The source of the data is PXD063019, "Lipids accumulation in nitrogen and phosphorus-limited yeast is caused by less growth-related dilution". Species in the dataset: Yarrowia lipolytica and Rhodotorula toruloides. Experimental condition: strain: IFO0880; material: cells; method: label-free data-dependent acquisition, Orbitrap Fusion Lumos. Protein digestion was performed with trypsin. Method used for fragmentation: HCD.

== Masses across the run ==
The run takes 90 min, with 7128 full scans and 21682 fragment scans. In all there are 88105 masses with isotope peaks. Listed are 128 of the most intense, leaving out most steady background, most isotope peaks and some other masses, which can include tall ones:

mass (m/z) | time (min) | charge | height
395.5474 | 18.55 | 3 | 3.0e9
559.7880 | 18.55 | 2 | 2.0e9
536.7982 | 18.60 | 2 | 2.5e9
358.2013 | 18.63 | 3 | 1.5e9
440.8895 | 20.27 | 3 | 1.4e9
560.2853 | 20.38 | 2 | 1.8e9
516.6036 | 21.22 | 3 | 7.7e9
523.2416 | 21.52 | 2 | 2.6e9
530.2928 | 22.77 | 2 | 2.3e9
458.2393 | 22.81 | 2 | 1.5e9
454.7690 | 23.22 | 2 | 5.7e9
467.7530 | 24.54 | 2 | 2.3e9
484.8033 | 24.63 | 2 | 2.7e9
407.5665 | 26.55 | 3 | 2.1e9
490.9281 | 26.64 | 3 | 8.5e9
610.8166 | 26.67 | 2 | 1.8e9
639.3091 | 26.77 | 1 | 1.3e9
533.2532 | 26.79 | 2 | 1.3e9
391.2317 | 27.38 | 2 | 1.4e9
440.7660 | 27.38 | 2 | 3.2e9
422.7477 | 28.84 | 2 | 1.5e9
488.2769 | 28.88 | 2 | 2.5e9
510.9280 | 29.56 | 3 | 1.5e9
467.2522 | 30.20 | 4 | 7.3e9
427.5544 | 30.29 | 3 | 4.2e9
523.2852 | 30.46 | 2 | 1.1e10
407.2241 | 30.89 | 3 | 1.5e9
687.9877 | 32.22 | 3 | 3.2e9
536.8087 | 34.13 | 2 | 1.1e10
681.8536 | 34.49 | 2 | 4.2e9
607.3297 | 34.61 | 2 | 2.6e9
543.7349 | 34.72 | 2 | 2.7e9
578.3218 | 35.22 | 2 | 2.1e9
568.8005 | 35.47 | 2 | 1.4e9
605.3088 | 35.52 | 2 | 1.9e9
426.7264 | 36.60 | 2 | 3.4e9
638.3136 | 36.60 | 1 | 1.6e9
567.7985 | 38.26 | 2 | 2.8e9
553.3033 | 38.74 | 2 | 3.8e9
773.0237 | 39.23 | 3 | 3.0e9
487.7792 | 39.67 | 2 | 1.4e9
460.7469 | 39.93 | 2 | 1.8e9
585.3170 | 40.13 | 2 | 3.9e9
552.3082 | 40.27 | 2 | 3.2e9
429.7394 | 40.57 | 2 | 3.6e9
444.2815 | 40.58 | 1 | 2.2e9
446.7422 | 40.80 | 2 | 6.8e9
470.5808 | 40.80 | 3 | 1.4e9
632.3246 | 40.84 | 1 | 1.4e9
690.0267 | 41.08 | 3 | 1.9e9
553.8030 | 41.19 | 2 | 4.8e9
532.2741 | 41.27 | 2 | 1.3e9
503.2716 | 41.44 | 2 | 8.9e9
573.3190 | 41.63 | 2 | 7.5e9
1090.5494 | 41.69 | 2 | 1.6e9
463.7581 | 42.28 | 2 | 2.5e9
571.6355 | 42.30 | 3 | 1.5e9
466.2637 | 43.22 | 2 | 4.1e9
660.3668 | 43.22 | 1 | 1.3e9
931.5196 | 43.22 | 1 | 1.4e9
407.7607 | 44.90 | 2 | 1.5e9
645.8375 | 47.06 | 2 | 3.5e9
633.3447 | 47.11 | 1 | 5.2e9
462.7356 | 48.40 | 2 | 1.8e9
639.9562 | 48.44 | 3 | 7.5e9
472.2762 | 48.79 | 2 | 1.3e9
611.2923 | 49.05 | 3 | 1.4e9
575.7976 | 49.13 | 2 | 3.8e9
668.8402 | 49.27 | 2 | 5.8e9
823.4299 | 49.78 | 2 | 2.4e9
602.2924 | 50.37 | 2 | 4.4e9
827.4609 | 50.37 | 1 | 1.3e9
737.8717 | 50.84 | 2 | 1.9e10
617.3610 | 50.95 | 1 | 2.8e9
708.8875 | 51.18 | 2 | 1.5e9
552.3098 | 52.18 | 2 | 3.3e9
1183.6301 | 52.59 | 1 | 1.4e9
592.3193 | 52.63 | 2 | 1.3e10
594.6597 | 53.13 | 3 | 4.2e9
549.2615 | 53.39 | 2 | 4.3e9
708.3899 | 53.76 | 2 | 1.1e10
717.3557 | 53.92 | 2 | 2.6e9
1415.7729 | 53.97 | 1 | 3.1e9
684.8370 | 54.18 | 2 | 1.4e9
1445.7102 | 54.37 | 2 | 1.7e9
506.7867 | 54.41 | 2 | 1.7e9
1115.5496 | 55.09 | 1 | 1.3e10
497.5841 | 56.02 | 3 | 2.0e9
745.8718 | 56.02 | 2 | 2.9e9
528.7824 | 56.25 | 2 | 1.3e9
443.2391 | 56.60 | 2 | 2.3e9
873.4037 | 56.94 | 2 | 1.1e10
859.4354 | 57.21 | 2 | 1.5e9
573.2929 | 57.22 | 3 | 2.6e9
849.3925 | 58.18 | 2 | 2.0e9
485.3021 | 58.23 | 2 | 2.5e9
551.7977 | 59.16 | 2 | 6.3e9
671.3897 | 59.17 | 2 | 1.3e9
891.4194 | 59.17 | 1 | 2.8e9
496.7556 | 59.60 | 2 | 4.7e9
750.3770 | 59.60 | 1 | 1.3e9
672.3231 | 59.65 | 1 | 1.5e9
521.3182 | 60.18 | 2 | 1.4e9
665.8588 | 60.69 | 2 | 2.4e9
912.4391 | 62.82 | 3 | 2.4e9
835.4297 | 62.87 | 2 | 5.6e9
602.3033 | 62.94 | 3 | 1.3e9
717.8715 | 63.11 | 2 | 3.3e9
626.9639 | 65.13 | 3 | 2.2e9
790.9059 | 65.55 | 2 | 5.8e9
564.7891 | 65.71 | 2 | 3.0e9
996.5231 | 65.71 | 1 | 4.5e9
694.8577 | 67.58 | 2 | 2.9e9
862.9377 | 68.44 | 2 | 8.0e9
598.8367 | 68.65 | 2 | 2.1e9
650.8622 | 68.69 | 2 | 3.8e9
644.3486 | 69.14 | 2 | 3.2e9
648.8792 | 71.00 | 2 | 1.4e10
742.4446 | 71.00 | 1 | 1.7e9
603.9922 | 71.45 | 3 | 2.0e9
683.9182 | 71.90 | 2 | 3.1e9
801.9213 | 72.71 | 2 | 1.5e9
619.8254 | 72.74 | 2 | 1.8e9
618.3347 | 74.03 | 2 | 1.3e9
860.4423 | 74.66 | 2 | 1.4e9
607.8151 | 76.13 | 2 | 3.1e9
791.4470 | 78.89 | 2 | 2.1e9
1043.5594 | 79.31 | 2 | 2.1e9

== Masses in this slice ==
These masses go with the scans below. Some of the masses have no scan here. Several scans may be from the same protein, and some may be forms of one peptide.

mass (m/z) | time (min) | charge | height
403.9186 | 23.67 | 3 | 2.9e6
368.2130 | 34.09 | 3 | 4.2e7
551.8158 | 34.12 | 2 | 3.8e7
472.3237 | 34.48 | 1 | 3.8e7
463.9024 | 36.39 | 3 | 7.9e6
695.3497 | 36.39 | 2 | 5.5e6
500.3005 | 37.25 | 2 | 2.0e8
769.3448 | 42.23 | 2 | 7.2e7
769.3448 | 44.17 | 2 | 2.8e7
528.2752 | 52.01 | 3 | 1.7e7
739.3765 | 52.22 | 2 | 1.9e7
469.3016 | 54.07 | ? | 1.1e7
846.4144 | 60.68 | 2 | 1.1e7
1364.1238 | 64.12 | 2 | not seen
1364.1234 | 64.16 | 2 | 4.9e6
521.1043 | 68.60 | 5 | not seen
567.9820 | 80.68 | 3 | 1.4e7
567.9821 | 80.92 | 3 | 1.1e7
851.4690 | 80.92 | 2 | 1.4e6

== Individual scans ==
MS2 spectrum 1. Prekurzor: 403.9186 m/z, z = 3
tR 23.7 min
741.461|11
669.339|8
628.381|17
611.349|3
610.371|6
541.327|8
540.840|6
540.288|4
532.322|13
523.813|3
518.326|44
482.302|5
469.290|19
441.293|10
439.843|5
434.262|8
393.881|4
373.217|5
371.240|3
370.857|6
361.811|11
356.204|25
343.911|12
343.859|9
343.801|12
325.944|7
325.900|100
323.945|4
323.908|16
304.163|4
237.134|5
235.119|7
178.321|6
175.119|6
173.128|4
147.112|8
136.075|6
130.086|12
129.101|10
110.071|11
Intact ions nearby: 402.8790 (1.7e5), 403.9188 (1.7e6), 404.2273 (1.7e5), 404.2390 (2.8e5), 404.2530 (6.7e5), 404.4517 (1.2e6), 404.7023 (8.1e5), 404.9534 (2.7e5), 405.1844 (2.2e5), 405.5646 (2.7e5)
Likeliest peptide: RAQLLERPVK, confident, 99%
Protein: Histidine biosynthesis trifunctional protein (AAT19DRAFT_11646, A0A2S9ZW91)
Fragment matches:
147.112 y1 +K
628.381 y5
741.461 y6 +L
371.240 y6(2+)
356.204 b3 +RAQ
469.290 b4 +L
434.262 b7(2+) +LER
532.322 b9(2+) +PV
129.101 y1-H2O
130.086 y1-NH3
482.302 y4-NH3
610.371 y5-H2O
611.349 y5-NH3
518.326 y9-H2O(2+)
523.813 b9-NH3(2+)
441.293 a4

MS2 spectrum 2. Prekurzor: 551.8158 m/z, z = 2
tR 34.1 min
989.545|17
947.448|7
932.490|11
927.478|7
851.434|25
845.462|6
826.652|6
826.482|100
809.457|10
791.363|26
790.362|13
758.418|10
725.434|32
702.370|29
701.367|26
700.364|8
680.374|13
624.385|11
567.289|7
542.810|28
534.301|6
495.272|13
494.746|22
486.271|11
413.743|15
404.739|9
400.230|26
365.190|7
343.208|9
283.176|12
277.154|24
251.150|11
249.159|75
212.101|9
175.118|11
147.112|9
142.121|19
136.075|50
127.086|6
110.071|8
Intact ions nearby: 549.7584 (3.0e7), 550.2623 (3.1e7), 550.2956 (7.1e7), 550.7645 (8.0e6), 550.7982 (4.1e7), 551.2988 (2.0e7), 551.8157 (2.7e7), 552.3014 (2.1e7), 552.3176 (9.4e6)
Likeliest peptide: LYTTLNHIK, probable, 95%; else LYTTLNHLK, unlikely, 5%
The sequence fits with Ile and with Leu.
Protein: Coatomer subunit alpha (RHTO0S_13e04566g, A0A061BGH0)
Fragment matches for the first candidate:
147.112 y1 +K
624.385 y5
725.434 y6 +T
826.482 y7 +T
413.743 y7(2+)
989.545 y8 +Y
495.272 y8(2+)
277.154 b2 +LY
809.457 y7-NH3
404.739 y7-H2O(2+)
486.271 y8-H2O(2+)
249.159 a2
542.810 prec-H2O(2+)
251.150 internal HI
110.071 imm H
136.075 imm Y

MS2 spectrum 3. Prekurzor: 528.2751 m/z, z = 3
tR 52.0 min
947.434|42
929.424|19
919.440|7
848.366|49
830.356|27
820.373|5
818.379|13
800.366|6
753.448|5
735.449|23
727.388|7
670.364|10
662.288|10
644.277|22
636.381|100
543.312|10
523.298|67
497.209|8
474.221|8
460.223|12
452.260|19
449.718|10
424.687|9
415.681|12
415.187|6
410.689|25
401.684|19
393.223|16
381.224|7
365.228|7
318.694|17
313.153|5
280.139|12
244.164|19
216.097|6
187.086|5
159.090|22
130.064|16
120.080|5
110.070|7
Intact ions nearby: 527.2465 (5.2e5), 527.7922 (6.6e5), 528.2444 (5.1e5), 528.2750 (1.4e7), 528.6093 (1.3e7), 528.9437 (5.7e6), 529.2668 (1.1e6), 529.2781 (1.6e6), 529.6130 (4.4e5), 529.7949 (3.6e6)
Likeliest peptide: ENDRFWVLAAHPK, confident, 99%
Protein: Coatomer subunit alpha (RHTO0S_13e04566g, A0A061BGH0)
Fragment matches:
244.164 y2 +PK
381.224 y3 +H
452.260 y4 +A
523.298 y5 +A
636.381 y6 +L
318.694 y6(2+)
735.449 y7 +V
670.364 y11(2+)
727.388 y12(2+) +N
662.288 b5
848.366 b6 +W
424.687 b6(2+)
947.434 b7 +V
474.221 b7(2+)
497.209 b4-H2O
644.277 b5-H2O
830.356 b6-H2O
415.681 b6-H2O(2+)
929.424 b7-H2O
216.097 a2
820.373 a6
919.440 a7
280.139 internal AAH
393.223 internal LAAH
110.070 imm H
120.080 imm F
159.090 imm W

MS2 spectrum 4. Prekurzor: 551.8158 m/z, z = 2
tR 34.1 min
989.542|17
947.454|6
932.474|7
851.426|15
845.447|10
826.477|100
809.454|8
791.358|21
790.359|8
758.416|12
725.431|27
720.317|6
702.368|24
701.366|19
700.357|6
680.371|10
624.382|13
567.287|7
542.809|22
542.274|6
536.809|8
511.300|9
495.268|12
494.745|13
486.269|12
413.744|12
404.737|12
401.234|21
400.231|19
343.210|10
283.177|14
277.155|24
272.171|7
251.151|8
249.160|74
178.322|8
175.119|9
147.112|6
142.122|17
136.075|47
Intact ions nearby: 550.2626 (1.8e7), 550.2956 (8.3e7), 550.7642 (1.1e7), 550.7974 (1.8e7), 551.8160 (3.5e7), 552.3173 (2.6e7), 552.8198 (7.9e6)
Same precursor as scan 2 and at about the same time. The peaks in common include scan 2's b2, y1, y5, y6, y7, y7(2+) and y8.
Likeliest peptide: LYTTLNHIK, probable, 95%; else LYTTLNHLK, unlikely, 5%
The sequence fits with Ile and with Leu.
Protein: Coatomer subunit alpha (RHTO0S_13e04566g, A0A061BGH0)
Fragment matches for the first candidate:
147.112 y1 +K
511.300 y4 +NHI
624.382 y5 +L
725.431 y6 +T
826.477 y7 +T
413.744 y7(2+)
989.542 y8 +Y
277.155 b2 +LY
809.454 y7-NH3
404.737 y7-H2O(2+)
486.269 y8-H2O(2+)
249.160 a2
542.809 prec-H2O(2+)
251.151 internal HI
136.075 imm Y

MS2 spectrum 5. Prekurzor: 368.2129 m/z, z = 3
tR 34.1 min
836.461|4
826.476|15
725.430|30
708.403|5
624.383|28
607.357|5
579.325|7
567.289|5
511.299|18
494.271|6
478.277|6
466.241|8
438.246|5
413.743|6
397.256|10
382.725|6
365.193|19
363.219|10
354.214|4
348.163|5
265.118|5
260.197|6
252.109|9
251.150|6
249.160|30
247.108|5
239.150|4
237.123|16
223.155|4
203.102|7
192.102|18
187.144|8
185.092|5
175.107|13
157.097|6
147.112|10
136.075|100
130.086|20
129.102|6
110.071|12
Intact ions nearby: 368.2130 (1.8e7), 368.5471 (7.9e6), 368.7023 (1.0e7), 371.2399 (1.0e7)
The same neutral mass as scan 2, in a different charge state and at about the same time. The peaks in common include scan 2's y1, y5, y6, y7 and y7(2+).
Likeliest peptide: LYTTLNHIK, probable, 95%; else LYTTLNHLK, unlikely, 5%
The sequence fits with Ile and with Leu.
Protein: Coatomer subunit alpha (RHTO0S_13e04566g, A0A061BGH0)
Fragment matches for the first candidate:
147.112 y1 +K
260.197 y2 +I
397.256 y3 +H
511.299 y4 +N
624.383 y5 +L
725.430 y6 +T
363.219 y6(2+)
826.476 y7 +T
413.743 y7(2+)
129.102 y1-H2O
130.086 y1-NH3
494.271 y4-NH3
607.357 y5-NH3
708.403 y6-NH3
354.214 y6-H2O(2+)
249.160 a2
175.107 internal TT-CO
185.092 internal TT-H2O
203.102 internal TT
223.155 internal HI-CO
237.123 internal YT-CO
247.108 internal YT-H2O
251.150 internal HI
252.109 internal NH
265.118 internal YT
365.193 internal LNH
466.241 internal TLNH
478.277 internal LNHI
110.071 imm H
136.075 imm Y

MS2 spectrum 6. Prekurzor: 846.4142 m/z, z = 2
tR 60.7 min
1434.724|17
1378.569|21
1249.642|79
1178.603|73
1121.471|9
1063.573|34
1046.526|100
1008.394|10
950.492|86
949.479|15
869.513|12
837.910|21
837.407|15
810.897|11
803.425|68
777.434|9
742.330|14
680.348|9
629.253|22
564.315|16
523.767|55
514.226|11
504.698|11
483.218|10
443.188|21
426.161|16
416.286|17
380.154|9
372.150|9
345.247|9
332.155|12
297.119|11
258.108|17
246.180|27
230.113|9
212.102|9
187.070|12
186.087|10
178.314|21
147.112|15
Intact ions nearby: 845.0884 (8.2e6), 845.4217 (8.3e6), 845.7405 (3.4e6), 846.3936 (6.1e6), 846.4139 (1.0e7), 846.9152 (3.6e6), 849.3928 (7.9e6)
Likeliest peptide: AN[Deamidated]AGQADLFGNTDAVVK, probable, 95%
Protein: Coatomer subunit alpha (RHTO0S_13e04566g, A0A061BGH0)
Fragment matches:
147.112 y1 +K
246.180 y2 +V
345.247 y3 +V
416.286 y4 +A
803.425 y8
950.492 y9 +F
1063.573 y10 +L
1178.603 y11 +D
1249.642 y12 +A
1434.724 y14 +GQ
810.897 y16(2+) +N[Deamidated]A
187.070 b2 +AN[Deamidated]
258.108 b3 +A
443.188 b5 +GQ
514.226 b6 +A
629.253 b7 +D
742.330 b8 +L
680.348 y13-H2O(2+)
297.119 b4-H2O
426.161 b5-NH3
230.113 a3
837.407 prec-H2O(2+)
837.910 prec-NH3(2+)
186.087 internal GQ
372.150 internal N[Deamidated]AGQ

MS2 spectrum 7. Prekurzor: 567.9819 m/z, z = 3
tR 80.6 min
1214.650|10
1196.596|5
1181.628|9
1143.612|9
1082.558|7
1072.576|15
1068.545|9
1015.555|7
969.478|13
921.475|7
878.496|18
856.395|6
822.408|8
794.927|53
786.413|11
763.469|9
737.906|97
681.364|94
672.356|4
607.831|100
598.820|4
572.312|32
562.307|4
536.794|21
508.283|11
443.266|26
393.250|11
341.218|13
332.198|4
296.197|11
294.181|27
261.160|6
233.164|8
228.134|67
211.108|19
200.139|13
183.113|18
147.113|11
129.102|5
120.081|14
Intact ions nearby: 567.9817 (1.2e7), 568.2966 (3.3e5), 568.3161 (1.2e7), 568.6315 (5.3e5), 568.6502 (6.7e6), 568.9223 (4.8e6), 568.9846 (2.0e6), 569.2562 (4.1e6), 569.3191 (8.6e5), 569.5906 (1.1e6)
Likeliest peptide: LNLFAAGHDSGLIVFK, confident, 99%
Protein: Coatomer subunit alpha (RHTO0S_13e04566g, A0A061BGH0)
Fragment matches:
147.113 y1 +K
294.181 y2 +F
393.250 y3 +V
763.469 y7
878.496 y8 +D
1015.555 y9 +H
508.283 y9(2+)
1072.576 y10 +G
536.794 y10(2+)
1143.612 y11 +A
572.312 y11(2+)
1214.650 y12 +A
607.831 y12(2+)
681.364 y13(2+) +F
737.906 y14(2+) +L
794.927 y15(2+) +N
228.134 b2 +LN
341.218 b3 +L
1196.596 b12
129.102 y1-H2O
598.820 y12-H2O(2+)
672.356 y13-H2O(2+)
786.413 y15-NH3(2+)
211.108 b2-NH3
200.139 a2
562.307 prec-NH3(3+)
233.164 internal LF-CO
261.160 internal LF
332.198 internal LFA
120.081 imm F

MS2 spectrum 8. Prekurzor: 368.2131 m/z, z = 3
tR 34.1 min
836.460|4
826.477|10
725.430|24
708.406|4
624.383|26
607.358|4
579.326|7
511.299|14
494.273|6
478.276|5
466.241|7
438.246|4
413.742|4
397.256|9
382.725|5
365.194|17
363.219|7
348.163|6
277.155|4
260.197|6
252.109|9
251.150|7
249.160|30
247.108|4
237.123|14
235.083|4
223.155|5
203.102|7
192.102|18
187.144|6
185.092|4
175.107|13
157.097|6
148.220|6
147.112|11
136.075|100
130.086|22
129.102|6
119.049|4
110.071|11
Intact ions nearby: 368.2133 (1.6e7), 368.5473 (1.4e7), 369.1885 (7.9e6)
The same neutral mass as scan 2, at another charge and at about the same time. Recurring here: that scan's b2, y1, y5, y6, y7 and y7(2+).
Likeliest peptide: LYTTLNHIK, probable, 95%; else LYTTLNHLK, unlikely, 5%
The sequence fits with Ile and with Leu.
Protein: Coatomer subunit alpha (RHTO0S_13e04566g, A0A061BGH0)
Fragment matches for the first candidate:
147.112 y1 +K
260.197 y2 +I
397.256 y3 +H
511.299 y4 +N
624.383 y5 +L
725.430 y6 +T
363.219 y6(2+)
826.477 y7 +T
413.742 y7(2+)
277.155 b2 +LY
129.102 y1-H2O
130.086 y1-NH3
494.273 y4-NH3
607.358 y5-NH3
708.406 y6-NH3
249.160 a2
175.107 internal TT-CO
185.092 internal TT-H2O
203.102 internal TT
223.155 internal HI-CO
251.150 internal HI
252.109 internal NH
365.194 internal LNH
466.241 internal TLNH
478.276 internal LNHI
110.071 imm H
136.075 imm Y

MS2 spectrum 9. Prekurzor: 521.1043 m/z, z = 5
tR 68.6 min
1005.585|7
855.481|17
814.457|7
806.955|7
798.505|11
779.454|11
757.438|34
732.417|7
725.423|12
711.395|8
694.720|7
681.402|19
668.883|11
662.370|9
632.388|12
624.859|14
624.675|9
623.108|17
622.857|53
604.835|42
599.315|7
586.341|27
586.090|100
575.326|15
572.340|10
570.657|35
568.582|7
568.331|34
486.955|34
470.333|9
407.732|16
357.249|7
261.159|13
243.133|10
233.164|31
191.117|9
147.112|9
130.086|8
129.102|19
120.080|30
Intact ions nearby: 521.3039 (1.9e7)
Likeliest peptide: LFAPRPPLPYLKPTGRDPDLPLK, confident, 99%
Protein: U1 small nuclear ribonucleoprotein 70 kDa (FGENESH: predicted gene_15.42, A0A0K3CR10)
Fragment matches:
147.112 y1 +K
357.249 y3 +PL
470.333 y4 +L
604.835 y11(2+)
668.883 y12(2+) +K
725.423 y13(2+) +L
806.955 y14(2+) +Y
855.481 y15(2+) +P
570.657 y15(3+)
757.438 y20(3+)
261.159 b2 +LF
779.454 b7
711.395 b19(3+)
129.102 y1-H2O
130.086 y1-NH3
624.859 b11-NH3(2+)
233.164 a2
120.080 imm F

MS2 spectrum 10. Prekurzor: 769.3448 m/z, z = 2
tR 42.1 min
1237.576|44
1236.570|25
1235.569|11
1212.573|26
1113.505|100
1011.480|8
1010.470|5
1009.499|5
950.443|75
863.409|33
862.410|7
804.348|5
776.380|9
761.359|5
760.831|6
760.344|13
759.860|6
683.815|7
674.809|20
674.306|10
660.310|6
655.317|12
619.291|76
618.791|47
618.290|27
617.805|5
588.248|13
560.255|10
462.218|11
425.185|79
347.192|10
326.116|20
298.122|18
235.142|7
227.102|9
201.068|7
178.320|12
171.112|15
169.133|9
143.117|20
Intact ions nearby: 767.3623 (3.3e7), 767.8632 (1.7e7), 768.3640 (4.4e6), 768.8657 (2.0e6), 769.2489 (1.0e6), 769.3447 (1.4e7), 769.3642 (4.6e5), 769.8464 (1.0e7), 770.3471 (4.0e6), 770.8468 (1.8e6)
Likeliest peptide: C[Nethylmaleimide]PVYSSSNIDAEK, confident, 99%
Protein: Histidine biosynthesis trifunctional protein (AAT19DRAFT_11646, A0A2S9ZW91)
Fragment matches:
347.192 y3 +AEK
462.218 y4 +D
776.380 y7 +SNI
863.409 y8 +S
950.443 y9 +S
1113.505 y10 +Y
1212.573 y11 +V
655.317 y12(2+) +P
326.116 b2 +C[Nethylmaleimide]P
425.185 b3 +V
588.248 b4 +Y
201.068 a1
298.122 a2
560.255 a4
760.344 prec-H2O(2+)
760.831 prec-NH3(2+)

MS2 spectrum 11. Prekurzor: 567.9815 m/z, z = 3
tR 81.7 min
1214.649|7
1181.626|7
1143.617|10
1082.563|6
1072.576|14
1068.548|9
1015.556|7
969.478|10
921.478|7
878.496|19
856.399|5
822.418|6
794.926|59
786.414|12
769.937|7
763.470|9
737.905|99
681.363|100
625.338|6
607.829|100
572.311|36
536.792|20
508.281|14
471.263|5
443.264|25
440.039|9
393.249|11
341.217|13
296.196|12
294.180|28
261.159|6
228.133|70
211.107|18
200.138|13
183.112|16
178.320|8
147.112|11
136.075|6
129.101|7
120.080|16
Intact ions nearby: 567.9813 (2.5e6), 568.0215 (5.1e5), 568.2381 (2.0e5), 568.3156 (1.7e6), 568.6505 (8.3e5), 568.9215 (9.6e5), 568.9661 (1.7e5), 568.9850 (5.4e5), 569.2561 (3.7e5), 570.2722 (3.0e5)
The same precursor as scan 7. Recurring here: that scan's y10(2+), y11, y11(2+), y12, y12(2+), y13(2+), y14(2+) and y15(2+).
Likeliest peptide: LNLFAAGHDSGLIVFK, confident, 99%
Protein: Coatomer subunit alpha (RHTO0S_13e04566g, A0A061BGH0)
Fragment matches:
147.112 y1 +K
294.180 y2 +F
393.249 y3 +V
763.470 y7
878.496 y8 +D
1015.556 y9 +H
508.281 y9(2+)
1072.576 y10 +G
536.792 y10(2+)
1143.617 y11 +A
572.311 y11(2+)
1214.649 y12 +A
607.829 y12(2+)
681.363 y13(2+) +F
737.905 y14(2+) +L
794.926 y15(2+) +N
228.133 b2 +LN
341.217 b3 +L
129.101 y1-H2O
786.414 y15-NH3(2+)
211.107 b2-NH3
471.263 b4-NH3
200.138 a2
261.159 internal LF
120.080 imm F

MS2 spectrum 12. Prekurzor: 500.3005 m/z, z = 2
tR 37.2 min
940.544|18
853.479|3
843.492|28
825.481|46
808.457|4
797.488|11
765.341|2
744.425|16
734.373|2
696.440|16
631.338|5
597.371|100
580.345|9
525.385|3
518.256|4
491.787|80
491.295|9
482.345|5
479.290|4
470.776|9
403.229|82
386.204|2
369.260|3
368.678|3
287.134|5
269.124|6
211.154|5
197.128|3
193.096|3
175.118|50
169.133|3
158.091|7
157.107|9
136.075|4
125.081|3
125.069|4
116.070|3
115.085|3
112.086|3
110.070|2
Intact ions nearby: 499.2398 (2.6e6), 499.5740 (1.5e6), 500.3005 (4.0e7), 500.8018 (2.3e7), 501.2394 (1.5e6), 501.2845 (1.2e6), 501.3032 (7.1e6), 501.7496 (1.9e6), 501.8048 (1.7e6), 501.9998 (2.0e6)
Likeliest peptide: RVLIDVER, confident, 99%
Protein: U1 small nuclear ribonucleoprotein 70 kDa (FGENESH: predicted gene_15.42, A0A0K3CR10)
Fragment matches:
175.118 y1 +R
403.229 y3 +VE
518.256 y4 +D
631.338 y5 +I
744.425 y6 +L
843.492 y7 +V
369.260 b3 +RVL
482.345 b4 +I
597.371 b5 +D
696.440 b6 +V
825.481 b7 +E
157.107 y1-H2O
158.091 y1-NH3
287.134 y2-NH3
386.204 y3-NH3
580.345 b5-NH3
808.457 b7-NH3
797.488 a7
491.295 prec-H2O(2+)
491.787 prec-NH3(2+)
112.086 imm R-NH3

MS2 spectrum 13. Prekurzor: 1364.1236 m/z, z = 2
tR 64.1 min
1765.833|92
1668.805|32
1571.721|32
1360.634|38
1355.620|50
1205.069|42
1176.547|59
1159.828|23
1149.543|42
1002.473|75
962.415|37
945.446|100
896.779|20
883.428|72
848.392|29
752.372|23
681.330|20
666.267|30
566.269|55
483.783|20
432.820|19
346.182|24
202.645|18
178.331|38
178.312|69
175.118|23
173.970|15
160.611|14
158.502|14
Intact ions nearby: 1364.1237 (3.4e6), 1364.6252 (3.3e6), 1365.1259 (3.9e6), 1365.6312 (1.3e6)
Likeliest peptide: GGFGGPGGNFGGPPPGGPNFGPPGQGYGNR, probable, 90%
Protein: U1 small nuclear ribonucleoprotein 70 kDa (FGENESH: predicted gene_15.42, A0A0K3CR10)
Fragment matches:
175.118 y1 +R
346.182 y3 +GN
566.269 y5 +GY
848.392 y8 +PGQ
945.446 y9 +P
1002.473 y10 +G
1149.543 y11 +F
1360.634 y13 +PN
1571.721 y16 +PGG
1668.805 y17 +P
1765.833 y18 +P
883.428 y18(2+)
1176.547 y25(2+)
1205.069 y26(2+) +G
962.415 b12
1355.620 prec-NH3(2+)

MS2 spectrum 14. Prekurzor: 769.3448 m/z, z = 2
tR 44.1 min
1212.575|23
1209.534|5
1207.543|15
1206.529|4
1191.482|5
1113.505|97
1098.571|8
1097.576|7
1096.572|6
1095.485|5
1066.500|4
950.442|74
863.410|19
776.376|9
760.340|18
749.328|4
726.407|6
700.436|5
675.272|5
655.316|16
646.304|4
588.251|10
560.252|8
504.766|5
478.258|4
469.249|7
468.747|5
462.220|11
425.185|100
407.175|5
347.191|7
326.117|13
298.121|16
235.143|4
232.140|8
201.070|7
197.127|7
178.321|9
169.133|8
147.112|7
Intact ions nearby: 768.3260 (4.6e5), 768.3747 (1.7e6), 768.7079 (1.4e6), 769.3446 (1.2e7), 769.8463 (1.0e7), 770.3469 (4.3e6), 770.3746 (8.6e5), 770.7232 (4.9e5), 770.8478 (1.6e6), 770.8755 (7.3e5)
Same precursor as scan 10, but 2 min later. Shared peaks include that scan's y3, y4, y7, y8, y9, y10, y11 and y12(2+).
Likeliest peptide: C[Nethylmaleimide]PVYSSSNIDAEK, confident, 99%
Protein: Histidine biosynthesis trifunctional protein (AAT19DRAFT_11646, A0A2S9ZW91)
Fragment matches:
147.112 y1 +K
347.191 y3 +AE
462.220 y4 +D
776.376 y7 +SNI
863.410 y8 +S
950.442 y9 +S
1113.505 y10 +Y
1212.575 y11 +V
655.316 y12(2+) +P
326.117 b2 +C[Nethylmaleimide]P
425.185 b3 +V
588.251 b4 +Y
1095.485 y10-H2O
646.304 y12-H2O(2+)
407.175 b3-H2O
201.070 a1
298.121 a2
560.252 a4
760.340 prec-H2O(2+)
169.133 internal PV-CO
197.127 internal PV

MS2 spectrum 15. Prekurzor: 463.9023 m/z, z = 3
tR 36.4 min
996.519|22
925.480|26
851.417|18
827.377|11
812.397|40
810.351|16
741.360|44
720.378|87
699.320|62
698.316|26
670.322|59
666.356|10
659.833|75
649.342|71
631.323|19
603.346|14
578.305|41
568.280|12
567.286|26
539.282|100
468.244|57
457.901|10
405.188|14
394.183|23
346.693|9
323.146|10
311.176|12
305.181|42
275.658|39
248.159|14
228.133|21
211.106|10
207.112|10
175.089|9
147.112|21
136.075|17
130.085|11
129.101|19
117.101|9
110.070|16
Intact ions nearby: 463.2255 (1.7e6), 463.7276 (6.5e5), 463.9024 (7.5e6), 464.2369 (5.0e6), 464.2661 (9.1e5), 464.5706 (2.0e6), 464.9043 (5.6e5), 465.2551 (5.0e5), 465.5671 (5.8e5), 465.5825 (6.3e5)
Likeliest peptide: AGGAHAIAAMAYGTK, confident, 99%
Protein: Histidine biosynthesis trifunctional protein (AAT19DRAFT_11646, A0A2S9ZW91)
Fragment matches:
147.112 y1 +K
248.159 y2 +T
305.181 y3 +G
468.244 y4 +Y
539.282 y5 +A
670.322 y6 +M
741.360 y7 +A
812.397 y8 +A
925.480 y9 +I
996.519 y10 +A
567.286 y11(2+) +H
631.323 y13(2+) +GA
659.833 y14(2+) +G
394.183 b5
578.305 b7 +AI
649.342 b8 +A
720.378 b9 +A
851.417 b10 +M
129.101 y1-H2O
130.085 y1-NH3
457.901 prec-H2O(3+)
323.146 internal GGAH
110.070 imm H
136.075 imm Y

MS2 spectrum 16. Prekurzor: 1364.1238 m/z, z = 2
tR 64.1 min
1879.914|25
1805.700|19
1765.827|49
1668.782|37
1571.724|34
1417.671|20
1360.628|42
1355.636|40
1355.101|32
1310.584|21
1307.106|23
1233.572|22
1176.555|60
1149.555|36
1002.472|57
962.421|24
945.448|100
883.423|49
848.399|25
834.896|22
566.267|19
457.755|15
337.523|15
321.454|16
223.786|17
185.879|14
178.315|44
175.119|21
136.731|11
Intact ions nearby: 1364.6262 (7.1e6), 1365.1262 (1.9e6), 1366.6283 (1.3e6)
The same precursor as scan 13 and at about the same time. Shared peaks include scan 13's y10, y11, y13, y16, y17, y18, y18(2+) and y25(2+).
Likeliest peptide: GGFGGPGGNFGGPPPGGPNFGPPGQGYGNR, confident, 99%
Protein: U1 small nuclear ribonucleoprotein 70 kDa (FGENESH: predicted gene_15.42, A0A0K3CR10)
Fragment matches:
175.119 y1 +R
566.267 y5
848.399 y8 +PGQ
945.448 y9 +P
1002.472 y10 +G
1149.555 y11 +F
1360.628 y13 +PN
1417.671 y14 +G
1571.724 y16 +PG
1668.782 y17 +P
834.896 y17(2+)
1765.827 y18 +P
883.423 y18(2+)
1879.914 y20 +GG
1176.555 y25(2+)
1233.572 y27(2+) +GG
1307.106 y28(2+) +F
962.421 b12
1310.584 b16
1355.101 prec-H2O(2+)
1355.636 prec-NH3(2+)

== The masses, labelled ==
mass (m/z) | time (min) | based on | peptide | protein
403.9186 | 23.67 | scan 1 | RAQLLERPVK | Histidine biosynthesis trifunctional protein (A0A2S9ZW91)
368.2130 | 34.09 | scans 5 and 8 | LYTTLNHIK | Coatomer subunit alpha (A0A061BGH0)
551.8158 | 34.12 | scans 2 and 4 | LYTTLNHIK | Coatomer subunit alpha (A0A061BGH0)
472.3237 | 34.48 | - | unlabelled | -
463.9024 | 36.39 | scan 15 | AGGAHAIAAMAYGTK | Histidine biosynthesis trifunctional protein (A0A2S9ZW91)
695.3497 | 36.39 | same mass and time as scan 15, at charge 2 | AGGAHAIAAMAYGTK | Histidine biosynthesis trifunctional protein (A0A2S9ZW91)
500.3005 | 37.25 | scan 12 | RVLIDVER | U1 small nuclear ribonucleoprotein 70 kDa (A0A0K3CR10)
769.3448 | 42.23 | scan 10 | C[Nethylmaleimide]PVYSSSNIDAEK | Histidine biosynthesis trifunctional protein (A0A2S9ZW91)
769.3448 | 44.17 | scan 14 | C[Nethylmaleimide]PVYSSSNIDAEK | Histidine biosynthesis trifunctional protein (A0A2S9ZW91)
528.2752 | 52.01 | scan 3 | ENDRFWVLAAHPK | Coatomer subunit alpha (A0A061BGH0)
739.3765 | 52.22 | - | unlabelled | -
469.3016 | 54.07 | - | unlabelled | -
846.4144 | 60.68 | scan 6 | AN[Deamidated]AGQADLFGNTDAVVK | Coatomer subunit alpha (A0A061BGH0)
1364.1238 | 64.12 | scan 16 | GGFGGPGGNFGGPPPGGPNFGPPGQGYGNR | U1 small nuclear ribonucleoprotein 70 kDa (A0A0K3CR10)
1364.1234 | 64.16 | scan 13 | GGFGGPGGNFGGPPPGGPNFGPPGQGYGNR | U1 small nuclear ribonucleoprotein 70 kDa (A0A0K3CR10)
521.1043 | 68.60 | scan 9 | LFAPRPPLPYLKPTGRDPDLPLK | U1 small nuclear ribonucleoprotein 70 kDa (A0A0K3CR10)
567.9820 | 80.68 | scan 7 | LNLFAAGHDSGLIVFK | Coatomer subunit alpha (A0A061BGH0)
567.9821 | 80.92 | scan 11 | LNLFAAGHDSGLIVFK | Coatomer subunit alpha (A0A061BGH0)
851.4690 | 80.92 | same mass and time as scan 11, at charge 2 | LNLFAAGHDSGLIVFK | Coatomer subunit alpha (A0A061BGH0)

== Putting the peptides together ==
- Scans 1, 10, 14 and 15: 3 peptides of Histidine biosynthesis trifunctional protein (AAT19DRAFT_11646, A0A2S9ZW91). These scans cover residues 434-456 and 624-638 of its 878 residues.
- Scans 2, 3, 4, 5, 6, 7, 8 and 11: 4 peptides of Coatomer subunit alpha (RHTO0S_13e04566g, A0A061BGH0). These scans cover residues 188-204, 296-324 and 551-559 of its 1241 residues.
- Scans 9, 12, 13 and 16: 3 peptides of U1 small nuclear ribonucleoprotein 70 kDa (FGENESH: predicted gene_15.42, A0A0K3CR10). These scans cover residues 14-36, 276-283 and 354-383 of its 475 residues.